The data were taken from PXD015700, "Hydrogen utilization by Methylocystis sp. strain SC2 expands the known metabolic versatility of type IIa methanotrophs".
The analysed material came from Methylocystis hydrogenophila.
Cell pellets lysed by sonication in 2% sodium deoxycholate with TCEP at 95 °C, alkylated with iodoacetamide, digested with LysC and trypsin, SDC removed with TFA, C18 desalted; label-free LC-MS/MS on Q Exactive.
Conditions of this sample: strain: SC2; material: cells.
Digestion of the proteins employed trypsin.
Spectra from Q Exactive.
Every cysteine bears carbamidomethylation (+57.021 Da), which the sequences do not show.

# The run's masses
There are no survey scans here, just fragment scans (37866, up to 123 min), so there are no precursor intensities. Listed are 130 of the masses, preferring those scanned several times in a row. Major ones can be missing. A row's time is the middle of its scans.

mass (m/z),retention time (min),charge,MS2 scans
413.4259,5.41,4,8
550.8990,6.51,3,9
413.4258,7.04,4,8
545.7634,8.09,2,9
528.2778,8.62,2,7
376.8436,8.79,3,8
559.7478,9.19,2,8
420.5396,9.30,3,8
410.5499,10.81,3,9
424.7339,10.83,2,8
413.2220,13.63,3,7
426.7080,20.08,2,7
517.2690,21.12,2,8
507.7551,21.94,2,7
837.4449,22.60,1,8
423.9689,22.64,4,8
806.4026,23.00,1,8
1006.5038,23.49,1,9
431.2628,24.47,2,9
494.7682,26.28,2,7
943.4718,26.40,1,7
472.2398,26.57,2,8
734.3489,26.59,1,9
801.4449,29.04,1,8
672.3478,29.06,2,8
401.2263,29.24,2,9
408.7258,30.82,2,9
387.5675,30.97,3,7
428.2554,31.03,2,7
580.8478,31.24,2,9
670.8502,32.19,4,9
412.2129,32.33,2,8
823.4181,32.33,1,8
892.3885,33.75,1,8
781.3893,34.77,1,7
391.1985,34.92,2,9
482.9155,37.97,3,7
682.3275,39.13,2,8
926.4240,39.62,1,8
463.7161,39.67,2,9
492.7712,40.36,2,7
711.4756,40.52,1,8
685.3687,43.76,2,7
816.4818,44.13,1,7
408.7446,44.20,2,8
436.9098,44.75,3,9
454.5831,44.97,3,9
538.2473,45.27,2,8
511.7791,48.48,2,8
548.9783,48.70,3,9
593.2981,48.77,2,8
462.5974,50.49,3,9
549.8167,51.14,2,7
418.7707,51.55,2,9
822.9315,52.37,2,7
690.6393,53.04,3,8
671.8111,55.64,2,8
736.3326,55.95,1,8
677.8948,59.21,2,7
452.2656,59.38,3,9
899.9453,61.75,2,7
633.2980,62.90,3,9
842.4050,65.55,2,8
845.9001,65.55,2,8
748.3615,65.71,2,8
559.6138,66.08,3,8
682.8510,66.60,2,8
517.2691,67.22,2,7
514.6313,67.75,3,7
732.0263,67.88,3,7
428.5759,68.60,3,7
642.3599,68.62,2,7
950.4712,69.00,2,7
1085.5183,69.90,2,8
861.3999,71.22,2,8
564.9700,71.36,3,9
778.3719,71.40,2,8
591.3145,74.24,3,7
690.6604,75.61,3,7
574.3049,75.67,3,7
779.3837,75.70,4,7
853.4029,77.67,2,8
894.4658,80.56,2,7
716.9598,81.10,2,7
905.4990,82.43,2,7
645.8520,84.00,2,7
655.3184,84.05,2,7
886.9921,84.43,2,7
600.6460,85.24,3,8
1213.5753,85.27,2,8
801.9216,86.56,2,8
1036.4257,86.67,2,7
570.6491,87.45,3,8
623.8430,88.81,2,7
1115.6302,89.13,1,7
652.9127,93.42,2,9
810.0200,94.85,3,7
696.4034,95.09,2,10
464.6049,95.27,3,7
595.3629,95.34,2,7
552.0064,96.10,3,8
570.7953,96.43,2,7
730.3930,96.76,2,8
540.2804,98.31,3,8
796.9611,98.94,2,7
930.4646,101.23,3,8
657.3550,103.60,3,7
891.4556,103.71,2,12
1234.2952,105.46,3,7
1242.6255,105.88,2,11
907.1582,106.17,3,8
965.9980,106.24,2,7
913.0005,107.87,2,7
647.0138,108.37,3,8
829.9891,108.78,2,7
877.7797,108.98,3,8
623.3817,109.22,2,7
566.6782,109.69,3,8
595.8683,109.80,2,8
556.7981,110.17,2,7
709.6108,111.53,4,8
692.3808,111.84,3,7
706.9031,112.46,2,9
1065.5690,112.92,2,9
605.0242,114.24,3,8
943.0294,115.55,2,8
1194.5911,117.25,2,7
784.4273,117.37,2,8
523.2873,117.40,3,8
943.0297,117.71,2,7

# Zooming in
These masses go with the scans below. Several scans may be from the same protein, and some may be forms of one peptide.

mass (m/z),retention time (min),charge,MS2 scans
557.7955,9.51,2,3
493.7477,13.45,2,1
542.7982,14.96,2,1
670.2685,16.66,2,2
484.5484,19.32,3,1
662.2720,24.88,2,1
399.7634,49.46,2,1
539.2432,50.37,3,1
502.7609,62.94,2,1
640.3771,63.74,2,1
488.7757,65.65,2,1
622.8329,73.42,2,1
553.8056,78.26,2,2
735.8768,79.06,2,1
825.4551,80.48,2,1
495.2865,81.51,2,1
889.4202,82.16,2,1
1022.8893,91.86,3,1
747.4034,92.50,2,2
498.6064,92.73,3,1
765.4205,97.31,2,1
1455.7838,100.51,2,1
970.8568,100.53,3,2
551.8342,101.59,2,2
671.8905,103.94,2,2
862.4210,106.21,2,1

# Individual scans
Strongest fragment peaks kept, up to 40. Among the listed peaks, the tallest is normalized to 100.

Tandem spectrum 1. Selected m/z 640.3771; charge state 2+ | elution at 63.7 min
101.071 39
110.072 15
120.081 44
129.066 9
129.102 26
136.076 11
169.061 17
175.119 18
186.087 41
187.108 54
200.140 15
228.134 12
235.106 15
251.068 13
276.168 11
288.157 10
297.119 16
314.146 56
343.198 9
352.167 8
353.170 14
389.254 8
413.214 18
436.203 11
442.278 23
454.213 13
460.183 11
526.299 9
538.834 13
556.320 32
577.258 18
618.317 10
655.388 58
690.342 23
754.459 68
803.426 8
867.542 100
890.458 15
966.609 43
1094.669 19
Identified fragments: 175.119 (y1 +R), 442.278 (y4 +PIG), 556.320 (y5 +N), 655.388 (y6 +V), 754.459 (y7 +V), 867.542 (y8 +L), 966.609 (y9 +V), 1094.669 (y10 +Q), 186.087 (b2 +GQ), 314.146 (b3 +Q), 413.214 (b4 +V), 526.299 (b5 +L), 169.061 (b2-NH3), 297.119 (b3-NH3), 200.140 (internal QV-CO), 228.134 (internal QV), 101.071 (imm(Q))
Leading candidate: GQQVLVVNPIGR
Estimated probability: 0.99
Source protein: YmdB family metallophosphoesterase (EHO51_12020, A0A3G8M6B4, Methylocystis rosea)

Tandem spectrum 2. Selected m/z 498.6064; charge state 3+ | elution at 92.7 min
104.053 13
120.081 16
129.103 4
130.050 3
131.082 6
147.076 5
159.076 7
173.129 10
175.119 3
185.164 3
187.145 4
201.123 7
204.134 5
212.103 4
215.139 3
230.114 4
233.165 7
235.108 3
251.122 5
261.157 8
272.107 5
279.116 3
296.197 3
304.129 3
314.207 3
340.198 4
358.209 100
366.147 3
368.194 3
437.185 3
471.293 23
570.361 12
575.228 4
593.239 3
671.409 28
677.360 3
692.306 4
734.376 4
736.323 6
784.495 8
Identified fragments: 204.134 (y2 +GK), 261.157 (y3 +G), 131.082 (y3++), 358.209 (y4 +P), 471.293 (y5 +I), 570.361 (y6 +V), 671.409 (y7 +T), 784.495 (y8 +I), 159.076 (b2 +AS), 437.185 (b4 +MF), 129.103 (y1-H2O), 340.198 (y4-H2O), 272.107 (b3-H2O), 593.239 (b6-H2O), 692.306 (b7-H2O), 173.129 (internal TV-CO), 187.145 (internal IT-CO), 201.123 (internal TV), 212.103 (internal PGG), 215.139 (internal IT), 235.108 (internal FS), 251.122 (internal MF-CO), 279.116 (internal MF), 296.197 (internal VIT-H2O), 314.207 (internal VIT), 366.147 (internal SMF), 104.053 (imm(M)), 120.081 (imm(F))
Leading candidate: ASMFSSVITVIPGGK
Estimated probability: 0.99
Source protein: Ligand-binding protein SH3 (EHO51_15235, A0A3G8M7L2, Methylocystis rosea)

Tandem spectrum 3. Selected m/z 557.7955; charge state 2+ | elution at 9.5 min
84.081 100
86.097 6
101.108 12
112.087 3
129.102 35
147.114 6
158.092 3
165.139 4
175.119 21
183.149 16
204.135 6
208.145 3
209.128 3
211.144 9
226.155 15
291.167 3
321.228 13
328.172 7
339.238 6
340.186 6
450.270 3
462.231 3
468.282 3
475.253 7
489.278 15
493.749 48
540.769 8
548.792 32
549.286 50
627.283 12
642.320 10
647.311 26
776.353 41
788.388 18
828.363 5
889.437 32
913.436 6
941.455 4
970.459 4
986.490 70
Identified fragments: 175.119 (y1 +R), 462.231 (y4 +ASE), 647.311 (y6 +GQ), 776.353 (y7 +E), 889.437 (y8 +L), 986.490 (y9 +P), 493.749 (y9++), 226.155 (b2 +KP), 339.238 (b3 +L), 468.282 (b4 +E), 158.092 (y1-NH3), 208.145 (b2-H2O), 209.128 (b2-NH3), 321.228 (b3-H2O), 450.270 (b4-H2O), 101.108 (a1), 548.792 (precursor-H2O++), 549.286 (precursor-NH3++), 183.149 (internal PL-CO), 211.144 (internal PL), 340.186 (internal PLE), 84.081 (imm(K-NH3)), 86.097 (imm(L/I)), 112.087 (imm(R-NH3))
Leading candidate: KPLEGQASER
Estimated probability: 0.99
Source protein: Sec-independent protein translocase protein TatA (tatA, A0A3G8M3N6, Methylocystis rosea)

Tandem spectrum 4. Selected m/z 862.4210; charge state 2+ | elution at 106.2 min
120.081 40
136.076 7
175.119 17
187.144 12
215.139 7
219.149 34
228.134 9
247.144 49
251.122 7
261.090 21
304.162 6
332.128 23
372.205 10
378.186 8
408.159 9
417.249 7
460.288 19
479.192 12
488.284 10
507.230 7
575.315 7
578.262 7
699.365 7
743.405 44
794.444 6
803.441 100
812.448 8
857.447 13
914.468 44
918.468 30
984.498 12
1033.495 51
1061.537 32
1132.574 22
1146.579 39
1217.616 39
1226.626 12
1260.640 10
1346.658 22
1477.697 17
Identified fragments: no assignments
Leading candidate: unidentified

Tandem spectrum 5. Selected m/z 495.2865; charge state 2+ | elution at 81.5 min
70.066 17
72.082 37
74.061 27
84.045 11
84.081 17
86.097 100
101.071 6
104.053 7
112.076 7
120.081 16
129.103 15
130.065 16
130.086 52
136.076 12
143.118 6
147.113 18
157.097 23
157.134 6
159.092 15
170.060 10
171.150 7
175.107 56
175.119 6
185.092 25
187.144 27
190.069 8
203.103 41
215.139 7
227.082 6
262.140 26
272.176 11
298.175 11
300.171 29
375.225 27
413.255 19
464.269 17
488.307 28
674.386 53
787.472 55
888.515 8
Identified fragments: 147.113 (y1 +K), 262.140 (y2 +D), 375.225 (y3 +L), 488.307 (y4 +L), 674.386 (y5 +W), 787.472 (y6 +L), 888.515 (y7 +T), 203.103 (b2 +TT), 129.103 (y1-H2O), 130.086 (y1-NH3), 185.092 (b2-H2O), 298.175 (b3-H2O), 74.061 (a1), 175.107 (a2), 187.144 (internal TL-CO), 215.139 (internal TL), 272.176 (internal LW-CO), 300.171 (internal LW), 413.255 (internal LWL), 84.081 (imm(K-NH3)), 86.097 (imm(L/I)), 159.092 (imm(W))
Leading candidate: TTLWLLDK
Estimated probability: 0.99
Source protein: 1-acyl-sn-glycerol-3-phosphate acyltransferase (EHO51_06380, A0A3G8M377, Methylocystis rosea)

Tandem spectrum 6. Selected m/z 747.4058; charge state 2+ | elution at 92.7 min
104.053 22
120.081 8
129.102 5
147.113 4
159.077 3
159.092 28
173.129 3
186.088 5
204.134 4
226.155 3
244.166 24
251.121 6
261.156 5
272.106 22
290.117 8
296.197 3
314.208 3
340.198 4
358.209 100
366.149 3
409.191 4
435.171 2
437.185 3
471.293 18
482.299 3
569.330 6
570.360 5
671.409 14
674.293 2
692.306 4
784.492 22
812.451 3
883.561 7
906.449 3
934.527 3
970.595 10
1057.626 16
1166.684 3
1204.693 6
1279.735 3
Same neutral mass as scan 2, in a different charge state and at about the same time. Shared peaks include that scan's b4, y2, y3, y4, y5, y6, y7 and y8.
Identified fragments: 147.113 (y1 +K), 204.134 (y2 +G), 261.156 (y3 +G), 358.209 (y4 +P), 471.293 (y5 +I), 570.360 (y6 +V), 671.409 (y7 +T), 784.492 (y8 +I), 883.561 (y9 +V), 970.595 (y10 +S), 1057.626 (y11 +S), 1204.693 (y12 +F), 159.077 (b2 +AS), 290.117 (b3 +M), 437.185 (b4 +F), 129.102 (y1-H2O), 340.198 (y4-H2O), 272.106 (b3-H2O), 692.306 (b7-H2O), 409.191 (a4), 296.197 (internal VIT-H2O), 314.208 (internal VIT), 366.149 (internal SMF), 104.053 (imm(M)), 120.081 (imm(F))
Leading candidate: ASMFSSVITVIPGGK
Estimated probability: 0.99
Source protein: Ligand-binding protein SH3 (EHO51_15235, A0A3G8M7L2, Methylocystis rosea)

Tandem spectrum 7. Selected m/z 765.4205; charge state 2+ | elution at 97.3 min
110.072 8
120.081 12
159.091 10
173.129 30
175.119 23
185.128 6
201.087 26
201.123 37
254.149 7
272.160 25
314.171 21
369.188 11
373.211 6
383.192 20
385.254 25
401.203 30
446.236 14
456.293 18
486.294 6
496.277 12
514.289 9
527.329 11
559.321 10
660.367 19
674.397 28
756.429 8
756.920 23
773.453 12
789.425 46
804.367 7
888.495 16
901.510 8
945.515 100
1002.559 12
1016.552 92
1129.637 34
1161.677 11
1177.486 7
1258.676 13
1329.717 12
Identified fragments: 175.119 (y1 +R), 385.254 (y3 +PL), 456.293 (y4 +A), 527.329 (y5 +A), 674.397 (y6 +F), 789.425 (y7 +D), 888.495 (y8 +V), 945.515 (y9 +G), 1016.552 (y10 +A), 1129.637 (y11 +L), 1258.676 (y12 +E), 1329.717 (y13 +A), 201.123 (b2 +SL), 272.160 (b3 +A), 401.203 (b4 +E), 514.289 (b5 +L), 254.149 (b3-H2O), 383.192 (b4-H2O), 496.277 (b5-H2O), 173.129 (a2), 373.211 (a4), 486.294 (a5), 185.128 (internal LA), 201.087 (internal AE), 314.171 (internal LAE), 120.081 (imm(F))
Leading candidate: SLAELAGVDFAAPLR
Estimated probability: 0.99
Source protein: Pseudouridine synthase (F7D13_09685, A0ABX6EIL5, Methylocystis rosea)

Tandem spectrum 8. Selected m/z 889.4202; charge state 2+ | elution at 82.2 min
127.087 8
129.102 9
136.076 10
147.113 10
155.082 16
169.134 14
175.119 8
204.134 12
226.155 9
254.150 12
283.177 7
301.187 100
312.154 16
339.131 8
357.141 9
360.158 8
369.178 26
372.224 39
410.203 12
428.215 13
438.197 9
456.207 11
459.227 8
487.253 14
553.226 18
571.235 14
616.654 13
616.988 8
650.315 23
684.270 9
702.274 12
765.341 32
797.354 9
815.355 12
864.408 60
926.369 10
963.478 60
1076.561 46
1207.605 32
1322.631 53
Identified fragments: 147.113 (y1 +K), 204.134 (y2 +G), 301.187 (y3 +P), 372.224 (y4 +A), 487.253 (y5 +D), 650.315 (y6 +Y), 765.341 (y7 +D), 864.408 (y8 +V), 963.478 (y9 +V), 1076.561 (y10 +L), 1207.605 (y11 +M), 1322.631 (y12 +D), 357.141 (b4), 456.207 (b5 +V), 571.235 (b6 +D), 702.274 (b7 +M), 815.355 (b8 +L), 129.102 (y1-H2O), 283.177 (y3-H2O), 339.131 (b4-H2O), 438.197 (b5-H2O), 553.226 (b6-H2O), 684.270 (b7-H2O), 797.354 (b8-H2O), 428.215 (a5), 127.087 (internal GP-CO), 155.082 (internal GP), 254.150 (internal GPV), 312.154 (internal PVD), 360.158 (internal DML), 369.178 (internal DGPV), 459.227 (internal VDML), 136.076 (imm(Y))
Leading candidate: SDGPVDMLVVDYDAPGK
Estimated probability: 0.99
Source protein: Hsp33 family molecular chaperone (F7D13_10190, A0ABX6EIA1, Methylocystis rosea)

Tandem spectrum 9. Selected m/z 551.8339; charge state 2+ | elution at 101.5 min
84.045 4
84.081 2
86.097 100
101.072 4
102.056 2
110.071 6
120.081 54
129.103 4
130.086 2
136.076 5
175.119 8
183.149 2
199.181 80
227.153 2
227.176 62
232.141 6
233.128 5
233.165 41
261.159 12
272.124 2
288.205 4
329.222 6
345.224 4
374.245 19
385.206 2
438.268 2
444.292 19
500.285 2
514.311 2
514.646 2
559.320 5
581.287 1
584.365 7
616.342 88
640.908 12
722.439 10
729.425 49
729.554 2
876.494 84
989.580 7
Identified fragments: 175.119 (y1 +R), 232.141 (y2 +G), 345.224 (y3 +L), 444.292 (y4 +V), 559.320 (y5 +D), 616.342 (y6 +G), 729.425 (y7 +I), 876.494 (y8 +F), 989.580 (y9 +L), 227.176 (b2 +IL), 374.245 (b3 +F), 199.181 (a2), 233.165 (internal LF-CO), 261.159 (internal LF), 272.124 (internal GDV), 385.206 (internal IGDV), 86.097 (imm(L/I)), 120.081 (imm(F))
Leading candidate: ILFIGDVLGR
Estimated probability: 0.90
Runners-up: LLFIGDVLGR 0.05
Source protein: YmdB family metallophosphoesterase (EHO51_12020, A0A3G8M6B4, Methylocystis rosea)

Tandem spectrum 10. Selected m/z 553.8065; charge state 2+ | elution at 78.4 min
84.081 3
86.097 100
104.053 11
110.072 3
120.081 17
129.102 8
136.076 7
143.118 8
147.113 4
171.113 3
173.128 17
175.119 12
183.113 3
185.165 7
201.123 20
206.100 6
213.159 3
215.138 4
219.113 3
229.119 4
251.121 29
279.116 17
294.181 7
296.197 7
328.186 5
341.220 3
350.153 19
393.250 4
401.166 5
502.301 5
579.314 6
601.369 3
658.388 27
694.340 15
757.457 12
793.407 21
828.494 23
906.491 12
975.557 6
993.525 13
Identified fragments: 147.113 (y1 +K), 294.181 (y2 +F), 393.250 (y3 +V), 579.314 (y5 +AD), 694.340 (y6 +D), 793.407 (y7 +V), 906.491 (y8 +I), 993.525 (y9 +S), 201.123 (b2 +IS), 129.102 (y1-H2O), 183.113 (b2-H2O), 296.197 (b3-H2O), 173.128 (a2), 185.165 (internal IV-CO), 213.159 (internal IV), 328.186 (internal IVD), 401.166 (internal VDAD), 84.081 (imm(K-NH3)), 86.097 (imm(L/I)), 120.081 (imm(F))
Leading candidate: ISIVDADVFK
Estimated probability: 0.99
Source protein: Bifunctional uridylyltransferase/uridylyl-removing enzyme (glnD, A0A3G8M4F3, Methylocystis rosea)
Probable second peptide in the scan: MFAVGVVIDR/2 at m/z 553.80, with 175.119 (y1), 279.116 (b2), 350.153 (b3), 502.301 (y4), 601.369 (y5), 658.388 (y6), 757.457 (y7), 828.494 (y8), 975.557 (y9)

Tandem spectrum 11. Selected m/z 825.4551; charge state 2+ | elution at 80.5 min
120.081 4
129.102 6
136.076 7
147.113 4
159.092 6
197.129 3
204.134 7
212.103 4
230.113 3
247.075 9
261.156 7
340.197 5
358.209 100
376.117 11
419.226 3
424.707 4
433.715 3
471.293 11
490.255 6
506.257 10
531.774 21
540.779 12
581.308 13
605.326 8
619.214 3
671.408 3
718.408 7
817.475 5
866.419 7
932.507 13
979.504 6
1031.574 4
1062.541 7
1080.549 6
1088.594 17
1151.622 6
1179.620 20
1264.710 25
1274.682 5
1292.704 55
Against scan 2, this peptide measures about 156.10 Da heavier. Shared peaks include that scan's y2, y3, y4, y5 and y7.
Identified fragments: 147.113 (y1 +K), 204.134 (y2 +G), 261.156 (y3 +G), 358.209 (y4 +P), 471.293 (y5 +I), 671.408 (y7 +TV), 866.419 (b8), 433.715 (b8++), 979.504 (b9 +I), 490.255 (b9++), 1080.549 (b10 +T), 540.779 (b10++), 1179.620 (b11 +V), 1292.704 (b12 +I), 129.102 (y1-H2O), 340.197 (y4-H2O), 424.707 (b8-H2O++), 1062.541 (b10-H2O), 531.774 (b10-H2O++), 581.308 (b11-H2O++), 1274.682 (b12-H2O), 1151.622 (a11), 1264.710 (a12), 212.103 (internal PGG), 120.081 (imm(F))
Leading candidate: RASMFSSVITVIPGGK
Estimated probability: 0.99
Source protein: Ligand-binding protein SH3 (EHO51_15235, A0A3G8M7L2, Methylocystis rosea)
Probable second peptide in the scan: MDEWGVDVIVSGSQK/2 at m/z 825.39, with 247.075 (b2), 376.117 (b3), 419.226 (y4), 506.257 (y5), 605.326 (y6), 718.408 (y7), 817.475 (y8), 932.507 (y9), 1031.574 (y10), 1088.594 (y11)

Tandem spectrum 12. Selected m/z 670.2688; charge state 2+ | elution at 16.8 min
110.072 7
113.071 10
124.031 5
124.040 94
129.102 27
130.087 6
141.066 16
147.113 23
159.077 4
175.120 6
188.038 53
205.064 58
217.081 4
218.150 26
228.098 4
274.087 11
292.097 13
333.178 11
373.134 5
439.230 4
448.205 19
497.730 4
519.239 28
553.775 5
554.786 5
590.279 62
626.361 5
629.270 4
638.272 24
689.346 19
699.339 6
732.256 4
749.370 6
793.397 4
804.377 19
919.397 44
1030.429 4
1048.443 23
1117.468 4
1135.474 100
Identified fragments: 147.113 (y1 +K), 218.150 (y2 +A), 333.178 (y3 +D), 448.205 (y4 +D), 519.239 (y5 +A), 590.279 (y6 +A), 689.346 (y7 +V), 804.377 (y8 +D), 919.397 (y9 +D), 1048.443 (y10 +E), 1135.474 (y11 +S), 205.064 (b2 +GM[Oxidation]), 292.097 (b3 +S), 129.102 (y1-H2O), 130.087 (y1-NH3), 1030.429 (y10-H2O), 1117.468 (y11-H2O), 141.066 (b2-CH4SO), 228.098 (b3-CH4SO), 274.087 (b3-H2O), 732.256 (b7-H2O), 638.272 (precursor-CH4SO++), 217.081 (internal SE), 373.134 (internal AADD)
Leading candidate: GM[Oxidation]SEDDVAADDAK
Estimated probability: 0.99
Source protein: Sec-independent protein translocase protein TatA (tatA, A0A3G8M3N6, Methylocystis rosea)

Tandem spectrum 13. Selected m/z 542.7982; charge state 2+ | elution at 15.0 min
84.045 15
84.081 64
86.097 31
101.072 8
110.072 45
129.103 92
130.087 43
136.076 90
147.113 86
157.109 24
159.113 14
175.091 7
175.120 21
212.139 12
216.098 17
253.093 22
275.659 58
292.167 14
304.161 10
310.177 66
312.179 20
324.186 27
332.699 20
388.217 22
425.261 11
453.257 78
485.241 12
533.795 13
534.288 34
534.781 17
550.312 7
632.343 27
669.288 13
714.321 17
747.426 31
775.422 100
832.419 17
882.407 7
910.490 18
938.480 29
Identified fragments: 147.113 (y1 +K), 310.177 (y2 +Y), 632.343 (y5 +PPQ), 453.257 (b5), 550.312 (b6 +P), 275.659 (b6++), 324.186 (b7++ +P), 775.422 (b8 +Q), 388.217 (b8++), 938.480 (b9 +Y), 129.103 (y1-H2O), 130.087 (y1-NH3), 292.167 (y2-H2O), 425.261 (a5), 747.426 (a8), 910.490 (a9), 533.795 (precursor-H2O++), 534.288 (precursor-NH3++), 84.045 (imm(Q-NH3)), 84.081 (imm(K-NH3)), 101.072 (imm(Q)), 136.076 (imm(Y))
Leading candidate: RPAGAPPQYK
Estimated probability: 0.80
Source protein: 1-acyl-sn-glycerol-3-phosphate acyltransferase (EHO51_06380, A0A3G8M377, Methylocystis rosea), if the peptide is right

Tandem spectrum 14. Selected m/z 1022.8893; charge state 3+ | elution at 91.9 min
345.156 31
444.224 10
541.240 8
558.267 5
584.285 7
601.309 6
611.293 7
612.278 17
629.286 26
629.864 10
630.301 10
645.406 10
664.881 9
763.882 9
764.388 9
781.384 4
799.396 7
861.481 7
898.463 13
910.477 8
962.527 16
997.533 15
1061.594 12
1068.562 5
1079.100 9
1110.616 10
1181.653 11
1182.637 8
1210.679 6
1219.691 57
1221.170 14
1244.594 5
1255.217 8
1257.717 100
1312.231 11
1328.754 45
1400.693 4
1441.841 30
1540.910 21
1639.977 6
Identified fragments: 645.406 (y6), 861.481 (y8 +TD), 962.527 (y9 +T), 1061.594 (y10 +V), 1257.717 (y12 +PV), 1328.754 (y13 +A), 664.881 (y13++), 1540.910 (y15 +IV), 1639.977 (y16 +V), 1079.100 (y22++), 1219.691 (y25++ +PAL), 1312.231 (y27++ +NA), 345.156 (b3 +TGW), 444.224 (b4 +V), 558.267 (b5 +N), 910.477 (b9), 1210.679 (y25-H2O++), 541.240 (b5-NH3), 611.293 (b6-H2O), 612.278 (b6-NH3)
Leading candidate: TGWVNAPALGTSGSQVIVAPVVTTDAASLKR
Estimated probability: 0.90
Source protein: Ligand-binding protein SH3 (EHO51_15235, A0A3G8M7L2, Methylocystis rosea)

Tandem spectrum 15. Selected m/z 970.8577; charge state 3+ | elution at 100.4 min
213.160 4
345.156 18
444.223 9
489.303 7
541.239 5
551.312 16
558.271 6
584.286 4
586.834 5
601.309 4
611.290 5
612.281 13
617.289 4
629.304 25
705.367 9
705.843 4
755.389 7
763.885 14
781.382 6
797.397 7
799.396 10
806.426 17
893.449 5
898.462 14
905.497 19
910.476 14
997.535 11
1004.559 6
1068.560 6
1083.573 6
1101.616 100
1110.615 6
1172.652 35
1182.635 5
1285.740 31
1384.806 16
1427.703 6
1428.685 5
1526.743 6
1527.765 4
Against scan 14, this peptide measures about 156.09 Da lighter. Shared peaks include scan 14's b3, b4, b5 and b9. Shifted by that mass: scan 14's y6 to 489.303 (y5 here), y9 to 806.426 (y8 here), y10 to 905.497 (y9 here), y12 to 1101.616 (y11 here), y13 to 1172.652 (y12 here).
Identified fragments: 489.303 (y5), 705.367 (y7 +TD), 806.426 (y8 +T), 905.497 (y9 +V), 1004.559 (y10 +V), 1101.616 (y11 +P), 551.312 (y11++), 1172.652 (y12 +A), 586.834 (y12++), 1384.806 (y14 +IV), 345.156 (b3 +TGW), 444.223 (b4 +V), 558.271 (b5 +N), 629.304 (b6 +A), 797.397 (b8 +PA), 910.476 (b9 +L), 1068.560 (b11 +GT), 1427.703 (b15), 1526.743 (b16 +V), 541.239 (b5-NH3), 611.290 (b6-H2O), 612.281 (b6-NH3), 893.449 (b9-NH3), 601.309 (a6), 213.160 (internal VI)
Leading candidate: TGWVNAPALGTSGSQVIVAPVVTTDAASLK
Estimated probability: 0.98
Source protein: Ligand-binding protein SH3 (EHO51_15235, A0A3G8M7L2, Methylocystis rosea)

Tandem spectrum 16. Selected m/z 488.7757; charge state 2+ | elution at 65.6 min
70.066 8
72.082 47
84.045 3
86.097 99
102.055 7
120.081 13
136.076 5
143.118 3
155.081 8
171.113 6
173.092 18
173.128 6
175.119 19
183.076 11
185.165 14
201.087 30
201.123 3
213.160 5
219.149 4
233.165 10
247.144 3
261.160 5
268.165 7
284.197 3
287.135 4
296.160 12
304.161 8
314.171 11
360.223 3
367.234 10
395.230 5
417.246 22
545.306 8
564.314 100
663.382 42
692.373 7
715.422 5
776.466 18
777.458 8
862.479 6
Identified fragments: 175.119 (y1 +R), 304.161 (y2 +E), 417.246 (y3 +I), 564.314 (y4 +F), 663.382 (y5 +V), 776.466 (y6 +L), 201.087 (b2 +EA), 314.171 (b3 +L), 287.135 (y2-NH3), 183.076 (b2-H2O), 296.160 (b3-H2O), 395.230 (b4-H2O), 102.055 (a1), 173.092 (a2), 185.165 (internal LV-CO), 213.160 (internal LV), 219.149 (internal VF-CO), 233.165 (internal FI-CO), 247.144 (internal VF), 261.160 (internal FI), 284.197 (internal ALV), 72.082 (imm(V)), 84.045 (imm(E-H2O)), 86.097 (imm(L/I)), 120.081 (imm(F))
Leading candidate: EALVFIER
Estimated probability: 0.99
Source protein: YmdB family metallophosphoesterase (EHO51_12020, A0A3G8M6B4, Methylocystis rosea)

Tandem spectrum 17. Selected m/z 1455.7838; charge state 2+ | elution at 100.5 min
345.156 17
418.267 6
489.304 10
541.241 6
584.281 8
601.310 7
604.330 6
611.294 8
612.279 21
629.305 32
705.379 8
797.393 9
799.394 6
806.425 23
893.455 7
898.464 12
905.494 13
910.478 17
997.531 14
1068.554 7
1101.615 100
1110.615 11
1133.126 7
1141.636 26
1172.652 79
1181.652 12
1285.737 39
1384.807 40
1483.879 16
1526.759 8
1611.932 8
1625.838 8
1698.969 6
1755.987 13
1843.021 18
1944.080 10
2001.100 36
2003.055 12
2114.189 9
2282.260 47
Same neutral mass as scan 15, at another charge and at about the same time. Recurring here: that scan's b16, y5, y7, y8, y9, y11, y12 and y14.
Identified fragments: 418.267 (y4), 489.304 (y5 +A), 604.330 (y6 +D), 705.379 (y7 +T), 806.425 (y8 +T), 905.494 (y9 +V), 1101.615 (y11 +PV), 1172.652 (y12 +A), 1384.807 (y14 +IV), 1483.879 (y15 +V), 1611.932 (y16 +Q), 1698.969 (y17 +S), 1755.987 (y18 +G), 1843.021 (y19 +S), 1944.080 (y20 +T), 2001.100 (y21 +G), 2114.189 (y22 +L), 2282.260 (y24 +PA), 1141.636 (y24++), 345.156 (b3 +TGW), 629.305 (b6 +VNA), 797.393 (b8 +PA), 910.478 (b9 +L), 1068.554 (b11 +GT), 1526.759 (b16), 1133.126 (y24-NH3++), 541.241 (b5-NH3), 611.294 (b6-H2O), 612.279 (b6-NH3), 893.455 (b9-NH3), 601.310 (a6)
Leading candidate: TGWVNAPALGTSGSQVIVAPVVTTDAASLK
Estimated probability: 0.90
Runners-up: TGWVNAPALGTSGSQVVIAPVVTTDAASLK 0.05
Source protein: Ligand-binding protein SH3 (EHO51_15235, A0A3G8M7L2, Methylocystis rosea)

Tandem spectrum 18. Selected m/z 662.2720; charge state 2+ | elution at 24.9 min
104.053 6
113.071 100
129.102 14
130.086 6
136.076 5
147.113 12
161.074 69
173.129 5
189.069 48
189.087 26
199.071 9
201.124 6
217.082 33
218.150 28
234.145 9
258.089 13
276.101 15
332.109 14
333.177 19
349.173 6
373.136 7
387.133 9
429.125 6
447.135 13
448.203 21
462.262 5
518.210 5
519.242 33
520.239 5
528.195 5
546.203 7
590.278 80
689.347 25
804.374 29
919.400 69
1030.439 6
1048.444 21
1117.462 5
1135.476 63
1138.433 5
Compared with scan 12, this peptide measures about 15.99 Da lighter. Recurring here: that scan's y4, y5, y6, y7, y8, y9, y10 and y11. Moved by the same mass: that scan's b2 to 189.069, b3 to 276.101.
Identified fragments: 147.113 (y1 +K), 218.150 (y2 +A), 333.177 (y3 +D), 448.203 (y4 +D), 519.242 (y5 +A), 590.278 (y6 +A), 689.347 (y7 +V), 804.374 (y8 +D), 919.400 (y9 +D), 1048.444 (y10 +E), 1135.476 (y11 +S), 189.069 (b2 +GM), 276.101 (b3 +S), 129.102 (y1-H2O), 130.086 (y1-NH3), 201.124 (y2-NH3), 1030.439 (y10-H2O), 1117.462 (y11-H2O), 258.089 (b3-H2O), 387.133 (b4-H2O), 161.074 (a2), 189.087 (internal SE-CO), 199.071 (internal SE-H2O), 217.082 (internal SE), 332.109 (internal SED), 373.136 (internal AADD), 447.135 (internal SEDD), 104.053 (imm(M))
Leading candidate: GMSEDDVAADDAK
Estimated probability: 0.99
Source protein: Sec-independent protein translocase protein TatA (tatA, A0A3G8M3N6, Methylocystis rosea)

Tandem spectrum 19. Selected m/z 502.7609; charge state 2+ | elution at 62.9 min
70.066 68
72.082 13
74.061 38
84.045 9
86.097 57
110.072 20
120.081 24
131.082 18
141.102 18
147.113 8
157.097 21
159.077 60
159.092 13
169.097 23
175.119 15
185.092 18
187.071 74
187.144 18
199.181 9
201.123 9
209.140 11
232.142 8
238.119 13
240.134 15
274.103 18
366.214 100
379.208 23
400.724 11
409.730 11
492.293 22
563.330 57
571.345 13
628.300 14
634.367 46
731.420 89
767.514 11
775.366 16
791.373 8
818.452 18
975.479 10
Identified fragments: 175.119 (y1 +R), 232.142 (y2 +G), 379.208 (y3 +F), 492.293 (y4 +L), 563.330 (y5 +A), 634.367 (y6 +A), 731.420 (y7 +P), 366.214 (y7++), 818.452 (y8 +S), 409.730 (y8++), 187.071 (b2 +DA), 274.103 (b3 +S), 400.724 (y8-H2O++), 159.077 (a2), 141.102 (internal PA-CO), 157.097 (internal SP-CO), 169.097 (internal PA), 185.092 (internal SP), 240.134 (internal PAA), 70.066 (imm(P)), 86.097 (imm(L/I)), 120.081 (imm(F))
Leading candidate: DASPAALFGR
Estimated probability: 0.99
Source protein: Hsp33 family molecular chaperone (F7D13_10190, A0ABX6EIA1, Methylocystis rosea)

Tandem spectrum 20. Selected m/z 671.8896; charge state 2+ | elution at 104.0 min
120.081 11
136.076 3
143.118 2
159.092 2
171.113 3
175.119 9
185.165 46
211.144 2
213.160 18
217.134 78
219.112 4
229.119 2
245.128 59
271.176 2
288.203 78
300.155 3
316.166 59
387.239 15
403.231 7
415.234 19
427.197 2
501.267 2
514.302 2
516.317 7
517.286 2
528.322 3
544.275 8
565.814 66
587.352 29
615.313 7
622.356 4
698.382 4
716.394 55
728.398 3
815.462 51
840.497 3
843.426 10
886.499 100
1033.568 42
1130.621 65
Identified fragments: 175.119 (y1 +R), 288.203 (y2 +L), 403.231 (y3 +D), 516.317 (y4 +L), 587.352 (y5 +A), 716.394 (y6 +E), 815.462 (y7 +V), 886.499 (y8 +A), 1033.568 (y9 +F), 517.286 (y9++), 1130.621 (y10 +P), 565.814 (y10++), 622.356 (y11++ +L), 213.160 (b2 +VL), 528.322 (b5 +PFA), 271.176 (y2-NH3), 698.382 (y6-H2O), 185.165 (a2), 143.118 (internal AV-CO), 171.113 (internal AV), 211.144 (internal LP), 217.134 (internal PF-CO), 219.112 (internal FA), 229.119 (internal VE), 245.128 (internal PF), 300.155 (internal AVE), 316.166 (internal PFA), 415.234 (internal PFAV), 544.275 (internal PFAVE), 615.313 (internal PFAVEA), 120.081 (imm(F))
Leading candidate: VLPFAVEALDLR
Estimated probability: 0.99
Source protein: Hsp33 family molecular chaperone (F7D13_10190, A0ABX6EIA1, Methylocystis rosea)

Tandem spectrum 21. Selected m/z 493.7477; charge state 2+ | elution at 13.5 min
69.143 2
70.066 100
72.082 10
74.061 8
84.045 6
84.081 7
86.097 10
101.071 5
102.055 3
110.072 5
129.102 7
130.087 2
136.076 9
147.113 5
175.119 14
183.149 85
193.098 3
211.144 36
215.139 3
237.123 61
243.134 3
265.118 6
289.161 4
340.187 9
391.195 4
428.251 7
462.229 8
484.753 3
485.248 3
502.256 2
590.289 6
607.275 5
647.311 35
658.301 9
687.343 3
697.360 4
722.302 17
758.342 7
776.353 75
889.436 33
Compared with scan 3, this peptide measures about 128.10 Da lighter. Recurring here: that scan's y1, y4, y6, y7 and y8. Shifted by that mass: that scan's b3 to 211.144 (b2 here), b4 to 340.187 (b3 here).
Identified fragments: 175.119 (y1 +R), 391.195 (y3 +SE), 462.229 (y4 +A), 590.289 (y5 +Q), 647.311 (y6 +G), 776.353 (y7 +E), 889.436 (y8 +L), 211.144 (b2 +PL), 340.187 (b3 +E), 758.342 (y7-H2O), 183.149 (a2), 215.139 (internal LE-CO), 243.134 (internal LE), 70.066 (imm(P)), 84.045 (imm(E-H2O)), 86.097 (imm(L/I)), 101.071 (imm(Q)), 102.055 (imm(E))
Leading candidate: PLEGQASER
Estimated probability: 0.99
Source protein: Sec-independent protein translocase protein TatA (tatA, A0A3G8M3N6, Methylocystis rosea)

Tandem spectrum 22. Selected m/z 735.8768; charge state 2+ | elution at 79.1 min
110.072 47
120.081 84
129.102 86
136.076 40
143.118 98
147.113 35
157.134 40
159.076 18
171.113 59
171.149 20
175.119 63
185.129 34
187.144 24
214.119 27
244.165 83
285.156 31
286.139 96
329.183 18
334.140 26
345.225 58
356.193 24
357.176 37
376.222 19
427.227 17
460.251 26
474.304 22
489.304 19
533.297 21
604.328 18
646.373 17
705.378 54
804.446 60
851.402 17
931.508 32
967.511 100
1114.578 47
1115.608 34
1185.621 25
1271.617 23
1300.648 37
Identified fragments: 147.113 (y1 +K), 376.222 (y4 +TGA), 489.304 (y5 +L), 604.328 (y6 +D), 705.378 (y7 +T), 804.446 (y8 +V), 967.511 (y9 +Y), 1114.578 (y10 +F), 1185.621 (y11 +A), 1300.648 (y12 +D), 171.113 (b2 +AV), 286.139 (b3 +D), 357.176 (b4 +A), 129.102 (y1-H2O), 143.118 (a2), 329.183 (a4), 159.076 (internal TG), 334.140 (internal DAF), 120.081 (imm(F)), 136.076 (imm(Y))
Leading candidate: AVDAFYVTDLTGAK
Estimated probability: 0.99
Source protein: Bifunctional uridylyltransferase/uridylyl-removing enzyme (glnD, A0A3G8M4F3, Methylocystis rosea)

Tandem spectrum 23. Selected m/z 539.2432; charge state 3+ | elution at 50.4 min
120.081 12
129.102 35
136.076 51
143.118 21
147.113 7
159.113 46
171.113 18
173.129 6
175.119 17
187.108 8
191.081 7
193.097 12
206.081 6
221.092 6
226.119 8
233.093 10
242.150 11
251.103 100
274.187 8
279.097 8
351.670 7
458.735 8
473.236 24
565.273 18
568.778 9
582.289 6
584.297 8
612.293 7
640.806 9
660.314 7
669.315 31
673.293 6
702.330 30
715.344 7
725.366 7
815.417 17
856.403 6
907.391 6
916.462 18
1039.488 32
Identified fragments: 175.119 (y1 +R), 226.119 (y3++ +FE), 565.273 (y4 +N), 702.330 (y5 +H), 351.670 (y5++), 815.417 (y6 +L), 916.462 (y7 +T), 458.735 (y7++), 568.778 (y9++ +GY), 612.293 (y10++ +S), 640.806 (y11++ +G), 669.315 (y12++ +G), 279.097 (b2 +DY), 660.314 (y12-H2O++), 251.103 (a2), 193.097 (internal YG-CO), 221.092 (internal YG), 120.081 (imm(F)), 136.076 (imm(Y))
Leading candidate: DYGGSGYTLHNFER
Estimated probability: 0.99
Source protein: Beta/gamma crystallin 'Greek key' domain-containing protein (F7D13_02105, A0ABX6EG26, Methylocystis rosea)

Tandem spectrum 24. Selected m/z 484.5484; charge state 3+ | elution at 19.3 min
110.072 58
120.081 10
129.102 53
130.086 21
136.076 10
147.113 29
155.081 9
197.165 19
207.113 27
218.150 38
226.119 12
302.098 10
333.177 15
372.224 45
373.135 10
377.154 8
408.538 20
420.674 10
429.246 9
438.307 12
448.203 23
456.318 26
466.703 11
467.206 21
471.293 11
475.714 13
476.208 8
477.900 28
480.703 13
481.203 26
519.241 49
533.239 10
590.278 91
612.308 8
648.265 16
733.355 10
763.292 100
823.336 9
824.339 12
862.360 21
Against scan 18, this peptide measures about 128.09 Da heavier. Recurring here: scan 18's y1, y2, y3, y4, y5 and y6.
Identified fragments: 147.113 (y1 +K), 218.150 (y2 +A), 333.177 (y3 +D), 448.203 (y4 +D), 519.241 (y5 +A), 590.278 (y6 +A), 533.239 (b5), 648.265 (b6 +D), 763.292 (b7 +D), 862.360 (b8 +V), 467.206 (b9++ +A), 129.102 (y1-H2O), 130.086 (y1-NH3), 302.098 (internal ADD), 373.135 (internal AADD)
Leading candidate: KGMSEDDVAADDAK
Estimated probability: 0.99
Source protein: Sec-independent protein translocase protein TatA (tatA, A0A3G8M3N6, Methylocystis rosea)

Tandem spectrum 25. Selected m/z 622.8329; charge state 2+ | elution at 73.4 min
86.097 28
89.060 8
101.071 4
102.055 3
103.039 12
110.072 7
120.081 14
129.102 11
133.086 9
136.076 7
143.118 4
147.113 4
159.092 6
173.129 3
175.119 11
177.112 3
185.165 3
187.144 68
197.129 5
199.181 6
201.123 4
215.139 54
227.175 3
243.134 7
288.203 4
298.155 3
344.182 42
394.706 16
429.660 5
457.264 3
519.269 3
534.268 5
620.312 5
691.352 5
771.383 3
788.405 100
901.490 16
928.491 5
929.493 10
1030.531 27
Identified fragments: 175.119 (y1 +R), 519.269 (y4 +GWT), 620.312 (y5 +T), 691.352 (y6 +A), 788.405 (y7 +P), 394.706 (y7++), 901.490 (y8 +L), 1030.531 (y9 +E), 215.139 (b2 +TL), 344.182 (b3 +E), 457.264 (b4 +L), 771.383 (y7-NH3), 197.129 (b2-H2O), 187.144 (a2), 243.134 (internal LE), 86.097 (imm(L/I)), 102.055 (imm(E)), 159.092 (imm(W))
Leading candidate: TLELPATGWTR
Estimated probability: 0.99
Source protein: Pseudouridine synthase (F7D13_09685, A0ABX6EIL5, Methylocystis rosea)

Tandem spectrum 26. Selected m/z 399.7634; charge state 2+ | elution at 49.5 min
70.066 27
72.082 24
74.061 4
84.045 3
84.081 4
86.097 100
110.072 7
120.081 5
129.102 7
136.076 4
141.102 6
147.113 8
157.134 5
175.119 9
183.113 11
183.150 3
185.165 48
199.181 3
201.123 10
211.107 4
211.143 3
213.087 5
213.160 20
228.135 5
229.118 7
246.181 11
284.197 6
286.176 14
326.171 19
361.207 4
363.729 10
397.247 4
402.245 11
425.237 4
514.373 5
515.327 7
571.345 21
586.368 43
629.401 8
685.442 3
Identified fragments: 175.119 (y1 +R), 402.245 (y4 +GAV), 515.327 (y5 +L), 586.368 (y6 +A), 685.442 (y7 +V), 213.160 (b2 +LV), 284.197 (b3 +A), 185.165 (a2), 228.135 (internal GAV), 72.082 (imm(V)), 86.097 (imm(L/I))
Leading candidate: LVALGAVR
Estimated probability: 0.95
Source protein: DUF1403 family protein (LMG27198_43300, A0A9W6GYC4, Methylocystis echinoides)

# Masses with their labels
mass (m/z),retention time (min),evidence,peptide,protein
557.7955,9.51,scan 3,KPLEGQASER,tatA
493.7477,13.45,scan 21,PLEGQASER,tatA
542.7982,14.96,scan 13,RPAGAPPQYK (uncertain),"1-acyl-sn-glycerol-3-phosphate acyltransferase (A0A3G8M377), if the peptide is right"
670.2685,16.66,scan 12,GM[Oxidation]SEDDVAADDAK,tatA
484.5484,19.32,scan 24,KGMSEDDVAADDAK,tatA
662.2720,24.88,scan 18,GMSEDDVAADDAK,tatA
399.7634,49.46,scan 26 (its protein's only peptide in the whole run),LVALGAVR,DUF1403 family protein (A0A9W6GYC4) (rests on one peptide)
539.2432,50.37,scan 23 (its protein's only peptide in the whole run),DYGGSGYTLHNFER,Beta/gamma crystallin 'Greek key' domain-containing protein (A0ABX6EG26) (rests on one peptide)
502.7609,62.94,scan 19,DASPAALFGR,Hsp33 family molecular chaperone (A0ABX6EIA1)
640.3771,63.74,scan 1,GQQVLVVNPIGR,YmdB family metallophosphoesterase (A0A3G8M6B4)
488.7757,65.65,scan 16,EALVFIER,YmdB family metallophosphoesterase (A0A3G8M6B4)
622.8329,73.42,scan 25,TLELPATGWTR,Pseudouridine synthase (A0ABX6EIL5)
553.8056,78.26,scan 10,ISIVDADVFK,glnD
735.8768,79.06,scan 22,AVDAFYVTDLTGAK,glnD
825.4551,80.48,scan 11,RASMFSSVITVIPGGK,Ligand-binding protein SH3 (A0A3G8M7L2)
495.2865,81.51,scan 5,TTLWLLDK,1-acyl-sn-glycerol-3-phosphate acyltransferase (A0A3G8M377)
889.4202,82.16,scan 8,SDGPVDMLVVDYDAPGK,Hsp33 family molecular chaperone (A0ABX6EIA1)
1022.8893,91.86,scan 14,TGWVNAPALGTSGSQVIVAPVVTTDAASLKR,Ligand-binding protein SH3 (A0A3G8M7L2)
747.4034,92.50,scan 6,ASMFSSVITVIPGGK,Ligand-binding protein SH3 (A0A3G8M7L2)
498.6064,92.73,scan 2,ASMFSSVITVIPGGK,Ligand-binding protein SH3 (A0A3G8M7L2)
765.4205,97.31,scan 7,SLAELAGVDFAAPLR,Pseudouridine synthase (A0ABX6EIL5)
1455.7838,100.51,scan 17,TGWVNAPALGTSGSQVIVAPVVTTDAASLK,Ligand-binding protein SH3 (A0A3G8M7L2)
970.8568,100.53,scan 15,TGWVNAPALGTSGSQVIVAPVVTTDAASLK,Ligand-binding protein SH3 (A0A3G8M7L2)
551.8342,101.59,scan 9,ILFIGDVLGR,YmdB family metallophosphoesterase (A0A3G8M6B4)
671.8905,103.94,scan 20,VLPFAVEALDLR,Hsp33 family molecular chaperone (A0ABX6EIA1)
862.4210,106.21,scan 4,not assigned,-

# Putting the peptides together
- Scans 1, 9 and 16: 3 peptides of YmdB family metallophosphoesterase (EHO51_12020, A0A3G8M6B4, Methylocystis rosea). These scans cover residues 9-18, 80-87 and 114-125 of its 280 residues.
- Scans 2, 6, 11, 14, 15 and 17: 4 peptides of Ligand-binding protein SH3 (EHO51_15235, A0A3G8M7L2, Methylocystis rosea). These scans cover residues 74-120 of its 161 residues.
- Scans 3, 12, 18, 21 and 24: 4 peptides of Sec-independent protein translocase protein TatA (tatA, A0A3G8M3N6, Methylocystis rosea). These scans cover residues 42-65 of its 78 residues.
- Scans 7 and 25: 2 peptides of Pseudouridine synthase (F7D13_09685, A0ABX6EIL5, Methylocystis rosea). These scans cover residues 228-238 and 343-357 of its 668 residues.
- Scans 8, 19 and 20: 3 peptides of Hsp33 family molecular chaperone (F7D13_10190, A0ABX6EIA1, Methylocystis rosea). These scans cover residues 22-33, 86-102 and 119-128 of its 323 residues.
- Scans 10 and 22: 2 peptides of Bifunctional uridylyltransferase/uridylyl-removing enzyme (glnD, A0A3G8M4F3, Methylocystis rosea). These scans cover residues 395-404 and 889-902 of its 936 residues.